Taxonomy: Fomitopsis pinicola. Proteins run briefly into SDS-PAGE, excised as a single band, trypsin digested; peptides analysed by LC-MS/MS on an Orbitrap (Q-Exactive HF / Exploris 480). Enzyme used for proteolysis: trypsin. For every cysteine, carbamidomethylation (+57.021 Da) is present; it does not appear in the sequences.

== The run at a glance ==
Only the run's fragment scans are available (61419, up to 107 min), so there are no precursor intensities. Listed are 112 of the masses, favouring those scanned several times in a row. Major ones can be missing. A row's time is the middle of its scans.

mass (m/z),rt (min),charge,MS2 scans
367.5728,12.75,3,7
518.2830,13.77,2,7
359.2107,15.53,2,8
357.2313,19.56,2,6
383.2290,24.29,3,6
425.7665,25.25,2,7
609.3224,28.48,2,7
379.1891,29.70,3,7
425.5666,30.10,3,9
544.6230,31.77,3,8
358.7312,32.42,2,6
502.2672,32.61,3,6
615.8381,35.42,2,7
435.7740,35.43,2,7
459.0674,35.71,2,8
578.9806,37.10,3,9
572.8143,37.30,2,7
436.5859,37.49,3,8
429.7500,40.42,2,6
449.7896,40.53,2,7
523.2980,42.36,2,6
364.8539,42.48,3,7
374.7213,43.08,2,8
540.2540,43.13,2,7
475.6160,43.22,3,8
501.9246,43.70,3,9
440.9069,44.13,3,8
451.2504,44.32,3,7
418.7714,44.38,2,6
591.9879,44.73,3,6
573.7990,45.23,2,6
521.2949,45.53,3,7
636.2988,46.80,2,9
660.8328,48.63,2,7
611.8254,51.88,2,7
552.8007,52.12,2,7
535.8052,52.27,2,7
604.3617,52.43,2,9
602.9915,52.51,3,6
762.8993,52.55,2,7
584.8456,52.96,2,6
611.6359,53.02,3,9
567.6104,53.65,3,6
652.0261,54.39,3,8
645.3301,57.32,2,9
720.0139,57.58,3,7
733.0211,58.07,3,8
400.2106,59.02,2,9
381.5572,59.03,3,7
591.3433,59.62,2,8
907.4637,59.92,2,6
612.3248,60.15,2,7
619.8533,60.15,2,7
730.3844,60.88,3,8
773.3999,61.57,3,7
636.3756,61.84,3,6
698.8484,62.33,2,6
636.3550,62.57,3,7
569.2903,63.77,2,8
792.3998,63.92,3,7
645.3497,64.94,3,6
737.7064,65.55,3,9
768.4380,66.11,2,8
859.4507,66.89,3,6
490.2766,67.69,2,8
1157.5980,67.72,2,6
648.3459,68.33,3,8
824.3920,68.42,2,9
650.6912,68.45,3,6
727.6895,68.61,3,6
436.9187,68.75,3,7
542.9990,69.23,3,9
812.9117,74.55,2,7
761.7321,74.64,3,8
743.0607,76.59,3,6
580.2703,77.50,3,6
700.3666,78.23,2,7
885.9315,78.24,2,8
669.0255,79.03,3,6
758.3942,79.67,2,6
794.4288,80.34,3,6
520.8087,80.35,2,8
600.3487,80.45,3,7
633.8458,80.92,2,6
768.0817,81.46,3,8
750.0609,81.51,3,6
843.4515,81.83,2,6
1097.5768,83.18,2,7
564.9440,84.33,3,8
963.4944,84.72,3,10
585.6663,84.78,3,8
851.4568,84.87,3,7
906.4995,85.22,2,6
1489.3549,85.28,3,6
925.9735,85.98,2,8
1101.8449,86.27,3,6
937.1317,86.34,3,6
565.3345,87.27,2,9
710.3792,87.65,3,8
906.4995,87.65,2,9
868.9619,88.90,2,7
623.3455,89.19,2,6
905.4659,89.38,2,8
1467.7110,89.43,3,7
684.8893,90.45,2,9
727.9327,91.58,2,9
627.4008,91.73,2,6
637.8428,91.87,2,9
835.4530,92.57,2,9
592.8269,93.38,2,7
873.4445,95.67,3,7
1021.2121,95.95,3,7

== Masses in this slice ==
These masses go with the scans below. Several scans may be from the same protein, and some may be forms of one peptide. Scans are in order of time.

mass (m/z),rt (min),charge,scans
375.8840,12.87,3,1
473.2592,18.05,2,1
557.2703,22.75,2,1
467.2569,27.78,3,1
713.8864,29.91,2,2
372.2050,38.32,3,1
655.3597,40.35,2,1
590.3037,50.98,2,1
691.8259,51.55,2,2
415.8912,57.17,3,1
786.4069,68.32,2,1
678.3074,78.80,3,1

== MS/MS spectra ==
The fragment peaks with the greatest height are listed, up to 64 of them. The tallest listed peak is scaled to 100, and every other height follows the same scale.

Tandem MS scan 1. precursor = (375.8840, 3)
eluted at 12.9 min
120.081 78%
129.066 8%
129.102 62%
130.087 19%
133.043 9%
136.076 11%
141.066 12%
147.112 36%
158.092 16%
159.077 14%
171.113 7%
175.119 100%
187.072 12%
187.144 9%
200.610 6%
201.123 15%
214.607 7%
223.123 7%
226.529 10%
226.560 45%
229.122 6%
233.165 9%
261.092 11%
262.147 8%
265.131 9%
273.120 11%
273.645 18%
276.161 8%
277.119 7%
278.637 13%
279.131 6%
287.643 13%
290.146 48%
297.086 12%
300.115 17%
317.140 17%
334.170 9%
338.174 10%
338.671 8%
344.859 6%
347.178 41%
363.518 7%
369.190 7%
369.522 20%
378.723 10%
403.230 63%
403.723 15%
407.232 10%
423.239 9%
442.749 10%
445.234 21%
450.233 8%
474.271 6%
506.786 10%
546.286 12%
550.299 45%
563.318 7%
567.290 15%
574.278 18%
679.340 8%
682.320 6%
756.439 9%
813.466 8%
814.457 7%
Possible peptides:
#1 LGAAGPEQVRK - 0.90
Assigned peaks: 129.102 = y1-H2O; 130.087 = y1-NH3; 147.112 = y1; 171.113 = b2; 378.723 = y6(2+); 407.232 = y7(2+); 442.749 = y8(2+); 506.786 = y10(2+); 756.439 = y6; 813.466 = y7

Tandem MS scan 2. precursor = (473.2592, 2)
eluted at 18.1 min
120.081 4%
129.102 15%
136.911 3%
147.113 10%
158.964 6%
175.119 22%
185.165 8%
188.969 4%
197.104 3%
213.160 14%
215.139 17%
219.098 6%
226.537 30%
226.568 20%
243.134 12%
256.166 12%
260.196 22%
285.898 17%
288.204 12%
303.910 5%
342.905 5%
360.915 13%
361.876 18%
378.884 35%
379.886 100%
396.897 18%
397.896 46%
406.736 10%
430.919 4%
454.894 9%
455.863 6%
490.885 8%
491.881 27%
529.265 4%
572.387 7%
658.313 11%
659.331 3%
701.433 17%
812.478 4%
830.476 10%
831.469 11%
Possible peptides:
#1 DERKEIR - 0.75
#2 anything else - 0.25
Assigned peaks: 175.119 = y1; 288.204 = y2; 406.736 = y6-H2O(2+); 529.265 = b4; 658.313 = b5; 701.433 = y5; 812.478 = y6-H2O; 830.476 = y6

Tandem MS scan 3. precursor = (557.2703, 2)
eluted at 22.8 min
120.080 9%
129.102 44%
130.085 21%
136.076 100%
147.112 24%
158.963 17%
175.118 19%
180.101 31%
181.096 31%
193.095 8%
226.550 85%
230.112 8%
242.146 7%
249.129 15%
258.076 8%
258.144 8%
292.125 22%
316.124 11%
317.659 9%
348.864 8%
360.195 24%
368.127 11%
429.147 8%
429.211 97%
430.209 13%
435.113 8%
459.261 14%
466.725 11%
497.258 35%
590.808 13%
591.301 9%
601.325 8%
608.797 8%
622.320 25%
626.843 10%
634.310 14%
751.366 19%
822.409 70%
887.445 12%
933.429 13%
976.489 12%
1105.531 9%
Possible peptides:
#1 YQAEYGGVAR - 0.99
Assigned peaks: 136.076 = Imm-Y; 175.118 = y1; 292.125 = b2; 459.261 = y5; 466.725 = y9-H2O(2+); 622.320 = y6; 751.366 = y7; 822.409 = y8; 933.429 = y9-NH3

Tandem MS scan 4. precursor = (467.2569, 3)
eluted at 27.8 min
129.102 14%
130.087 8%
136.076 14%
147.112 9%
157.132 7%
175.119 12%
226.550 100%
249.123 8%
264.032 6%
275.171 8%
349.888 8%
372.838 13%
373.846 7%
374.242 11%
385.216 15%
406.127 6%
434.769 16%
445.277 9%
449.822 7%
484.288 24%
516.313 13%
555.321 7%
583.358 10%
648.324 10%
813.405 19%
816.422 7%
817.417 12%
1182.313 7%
Possible peptides:
#1 RVEVVDDAAAVGAK - 0.99
Assigned peaks: 129.102 = y1-H2O; 130.087 = y1-NH3; 147.112 = y1; 275.171 = y3; 374.242 = y4; 385.216 = b3; 445.277 = y5; 484.288 = b4; 516.313 = y6; 583.358 = b5; 813.405 = b7; 817.417 = y9

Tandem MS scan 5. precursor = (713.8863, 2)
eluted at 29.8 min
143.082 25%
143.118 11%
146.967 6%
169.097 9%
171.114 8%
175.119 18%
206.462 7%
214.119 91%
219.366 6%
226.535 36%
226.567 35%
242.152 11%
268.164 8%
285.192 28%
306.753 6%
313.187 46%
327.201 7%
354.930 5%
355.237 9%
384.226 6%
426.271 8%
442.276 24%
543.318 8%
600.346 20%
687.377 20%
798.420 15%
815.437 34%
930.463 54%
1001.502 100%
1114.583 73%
Possible peptides:
#1 AAAVIADQSGTPVAR - 0.99
Assigned peaks: 143.082 = b2; 143.118 = int(AV-CO); 171.114 = int(AV); 175.119 = y1; 214.119 = b3; 242.152 = int(AAV); 268.164 = int(PVA); 285.192 = a4; 313.187 = b4; 426.271 = b5; 442.276 = y4; 600.346 = y6; 687.377 = y7; 815.437 = y8; 930.463 = y9; 1001.502 = y10; 1114.583 = y11

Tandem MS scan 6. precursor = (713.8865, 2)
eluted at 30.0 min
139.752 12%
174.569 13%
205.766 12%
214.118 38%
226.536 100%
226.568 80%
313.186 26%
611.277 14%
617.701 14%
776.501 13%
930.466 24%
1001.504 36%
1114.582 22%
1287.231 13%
The same precursor as scan 5 and at about the same time. Recurring here: that scan's b3, b4, y9, y10 and y11.
Possible peptides:
#1 AAAVIADQSGTPVAR - 0.90
Assigned peaks: 214.118 = b3; 313.186 = b4; 930.466 = y9; 1001.504 = y10; 1114.582 = y11

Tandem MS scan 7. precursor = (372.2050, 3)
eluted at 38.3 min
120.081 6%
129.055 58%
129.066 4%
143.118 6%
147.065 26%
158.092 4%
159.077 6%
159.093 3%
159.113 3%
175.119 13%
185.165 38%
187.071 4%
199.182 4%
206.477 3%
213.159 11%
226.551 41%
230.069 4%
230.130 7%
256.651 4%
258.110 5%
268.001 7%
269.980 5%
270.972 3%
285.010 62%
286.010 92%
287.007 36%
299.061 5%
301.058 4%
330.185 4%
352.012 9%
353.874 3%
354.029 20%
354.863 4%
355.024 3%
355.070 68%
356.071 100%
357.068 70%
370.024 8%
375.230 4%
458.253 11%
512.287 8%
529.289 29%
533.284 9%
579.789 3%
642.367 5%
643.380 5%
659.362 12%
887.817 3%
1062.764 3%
Possible peptides:
#1 VADAVFHLSR - 0.90
Assigned peaks: 120.081 = Imm-F; 143.118 = a2; 158.092 = y1-NH3; 175.119 = y1; 256.651 = y4(2+); 330.185 = y5(2+); 659.362 = y5

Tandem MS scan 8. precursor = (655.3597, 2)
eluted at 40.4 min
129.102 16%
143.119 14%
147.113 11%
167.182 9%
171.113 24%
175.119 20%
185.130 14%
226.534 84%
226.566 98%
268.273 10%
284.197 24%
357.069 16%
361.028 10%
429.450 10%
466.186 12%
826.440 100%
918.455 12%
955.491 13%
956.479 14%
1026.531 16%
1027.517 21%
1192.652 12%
Possible peptides:
#1 AVLAEPSQPEIR - 0.90
Assigned peaks: 143.119 = a2; 171.113 = b2; 175.119 = y1; 284.197 = b3; 826.440 = y7; 955.491 = y8; 1026.531 = y9

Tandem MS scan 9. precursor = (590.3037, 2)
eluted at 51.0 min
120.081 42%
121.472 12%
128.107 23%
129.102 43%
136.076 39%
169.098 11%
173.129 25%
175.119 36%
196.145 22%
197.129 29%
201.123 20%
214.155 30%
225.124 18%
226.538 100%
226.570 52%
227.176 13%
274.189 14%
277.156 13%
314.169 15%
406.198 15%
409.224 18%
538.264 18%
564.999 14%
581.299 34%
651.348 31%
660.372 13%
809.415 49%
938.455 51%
Possible peptides:
#1 QLESALEFSR - 0.99
Assigned peaks: 120.081 = Imm-F; 175.119 = y1; 214.155 = a2; 225.124 = b2-NH3; 314.169 = int(ALE); 409.224 = y3; 538.264 = y4; 581.299 = precursor-H2O(2+); 651.348 = y5; 809.415 = y7; 938.455 = y8

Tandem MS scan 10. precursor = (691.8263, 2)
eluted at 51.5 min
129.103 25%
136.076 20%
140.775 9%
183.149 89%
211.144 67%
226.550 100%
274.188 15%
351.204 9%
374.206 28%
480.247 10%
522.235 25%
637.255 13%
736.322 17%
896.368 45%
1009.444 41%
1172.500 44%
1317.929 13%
Possible peptides:
#1 PLYLCVDCGGTK - 0.99
Assigned peaks: 129.103 = y1-H2O; 136.076 = Imm-Y; 183.149 = a2; 211.144 = b2; 374.206 = b3; 522.235 = y5; 637.255 = y6; 736.322 = y7; 896.368 = y8; 1009.444 = y9; 1172.500 = y10

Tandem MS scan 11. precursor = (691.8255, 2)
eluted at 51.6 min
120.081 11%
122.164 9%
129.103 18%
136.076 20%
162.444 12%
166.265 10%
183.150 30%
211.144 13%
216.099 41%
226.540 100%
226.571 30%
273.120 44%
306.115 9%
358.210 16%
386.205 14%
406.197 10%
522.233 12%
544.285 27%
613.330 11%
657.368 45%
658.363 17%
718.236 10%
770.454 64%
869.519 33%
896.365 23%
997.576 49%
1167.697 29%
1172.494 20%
The same precursor as scan 10 and at about the same time. Recurring here: that scan's b2, y5, y8 and y10.
Possible peptides:
#1 PLYLCVDCGGTK - 0.90
Assigned peaks: 129.103 = y1-H2O; 136.076 = Imm-Y; 183.150 = a2; 211.144 = b2; 522.233 = y5; 896.365 = y8; 1172.494 = y10
Another precursor seems to contribute: SQGLQVIIASNPR (2+, m/z 691.89): 216.099 = b2; 273.120 = b3; 386.205 = b4; 544.285 = y5; 613.330 = b6; 657.368 = y6; 770.454 = y7; 869.519 = y8; 997.576 = y9

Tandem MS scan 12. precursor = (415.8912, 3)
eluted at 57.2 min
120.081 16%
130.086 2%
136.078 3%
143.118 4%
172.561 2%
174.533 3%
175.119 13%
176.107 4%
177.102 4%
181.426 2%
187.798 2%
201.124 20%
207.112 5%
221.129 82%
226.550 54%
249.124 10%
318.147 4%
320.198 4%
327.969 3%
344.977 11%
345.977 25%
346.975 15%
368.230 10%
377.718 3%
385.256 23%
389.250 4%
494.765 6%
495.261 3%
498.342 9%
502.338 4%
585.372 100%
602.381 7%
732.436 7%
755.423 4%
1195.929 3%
Possible peptides:
#1 SGLSFDHILTR - 0.90
Assigned peaks: 120.081 = Imm-F; 175.119 = y1; 320.198 = y5(2+); 377.718 = y6(2+); 389.250 = y3; 494.765 = y8(2+); 502.338 = y4

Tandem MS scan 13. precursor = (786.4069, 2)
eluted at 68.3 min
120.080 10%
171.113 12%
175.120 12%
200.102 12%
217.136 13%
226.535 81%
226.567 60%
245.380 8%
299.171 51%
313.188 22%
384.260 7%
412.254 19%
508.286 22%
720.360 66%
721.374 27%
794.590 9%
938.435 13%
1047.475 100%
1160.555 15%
Possible peptides:
#1 VAQLLPDDPDYGLR - 0.99
Assigned peaks: 171.113 = b2; 175.120 = y1; 200.102 = int(AQ); 299.171 = b3; 313.188 = int(AQL); 384.260 = a4; 412.254 = b4; 508.286 = y4; 720.360 = y6; 1047.475 = y9; 1160.555 = y10

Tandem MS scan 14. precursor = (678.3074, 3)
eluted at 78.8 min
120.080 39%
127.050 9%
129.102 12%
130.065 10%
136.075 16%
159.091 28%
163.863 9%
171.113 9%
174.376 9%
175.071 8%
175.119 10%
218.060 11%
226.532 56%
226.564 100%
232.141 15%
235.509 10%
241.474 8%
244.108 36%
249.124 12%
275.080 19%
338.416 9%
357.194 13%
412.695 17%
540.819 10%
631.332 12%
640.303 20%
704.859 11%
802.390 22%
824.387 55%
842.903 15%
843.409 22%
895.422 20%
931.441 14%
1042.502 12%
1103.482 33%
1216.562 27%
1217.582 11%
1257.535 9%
Possible peptides:
#1 CGGWGWILGDEGGGYHVGR - 0.99
Assigned peaks: 136.075 = Imm-Y; 159.091 = Imm-W; 175.119 = y1; 218.060 = b2; 232.141 = y2; 275.080 = b3; 357.194 = int(GWI); 631.332 = y5; 802.390 = y8; 931.441 = y9; 1103.482 = y11; 1216.562 = y12

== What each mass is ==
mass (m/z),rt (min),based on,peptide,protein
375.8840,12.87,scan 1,LGAAGPEQVRK,TPR-like protein (S8EHH3)
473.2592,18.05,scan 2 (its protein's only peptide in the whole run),DERKEIR (uncertain),"Uncharacterized protein (S8F8E4), if the peptide is right (rests on one peptide)"
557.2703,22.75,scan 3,YQAEYGGVAR,Cytochrome P450 (S8EC42)
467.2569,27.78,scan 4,RVEVVDDAAAVGAK,N-acetyl-D-glucosamine kinase (S8FXS3)
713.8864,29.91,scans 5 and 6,AAAVIADQSGTPVAR,N-acetyl-D-glucosamine kinase (S8FXS3)
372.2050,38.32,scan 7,VADAVFHLSR,TPR-like protein (S8EHH3)
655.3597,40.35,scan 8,AVLAEPSQPEIR,TPR-like protein (S8EHH3)
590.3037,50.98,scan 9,QLESALEFSR,FHA domain-containing protein (S8DRI4)
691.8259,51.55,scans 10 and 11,PLYLCVDCGGTK,N-acetyl-D-glucosamine kinase (S8FXS3)
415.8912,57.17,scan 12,SGLSFDHILTR,FHA domain-containing protein (S8DRI4)
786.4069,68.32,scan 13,VAQLLPDDPDYGLR,TPR-like protein (S8EHH3)
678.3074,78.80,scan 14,CGGWGWILGDEGGGYHVGR,N-acetyl-D-glucosamine kinase (S8FXS3)

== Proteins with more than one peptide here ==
- Scans 1, 7, 8 and 13: 4 peptides of TPR-like protein (FOMPIDRAFT_1047733, S8EHH3, Fomitopsis schrenkii). These scans cover residues 207-217, 488-501, 835-844 and 1341-1352 of its 1446 residues.
- Scans 4, 5, 6, 10, 11 and 14: 4 peptides of N-acetyl-D-glucosamine kinase (FOMPIDRAFT_1033959, S8FXS3, Fomitopsis schrenkii). These scans cover residues 2-28, 173-191 and 383-396 of its 403 residues.
- Scans 9 and 12: 2 peptides of FHA domain-containing protein (FOMPIDRAFT_1025852, S8DRI4, Fomitopsis schrenkii). These scans cover residues 215-225 and 478-487 of its 801 residues.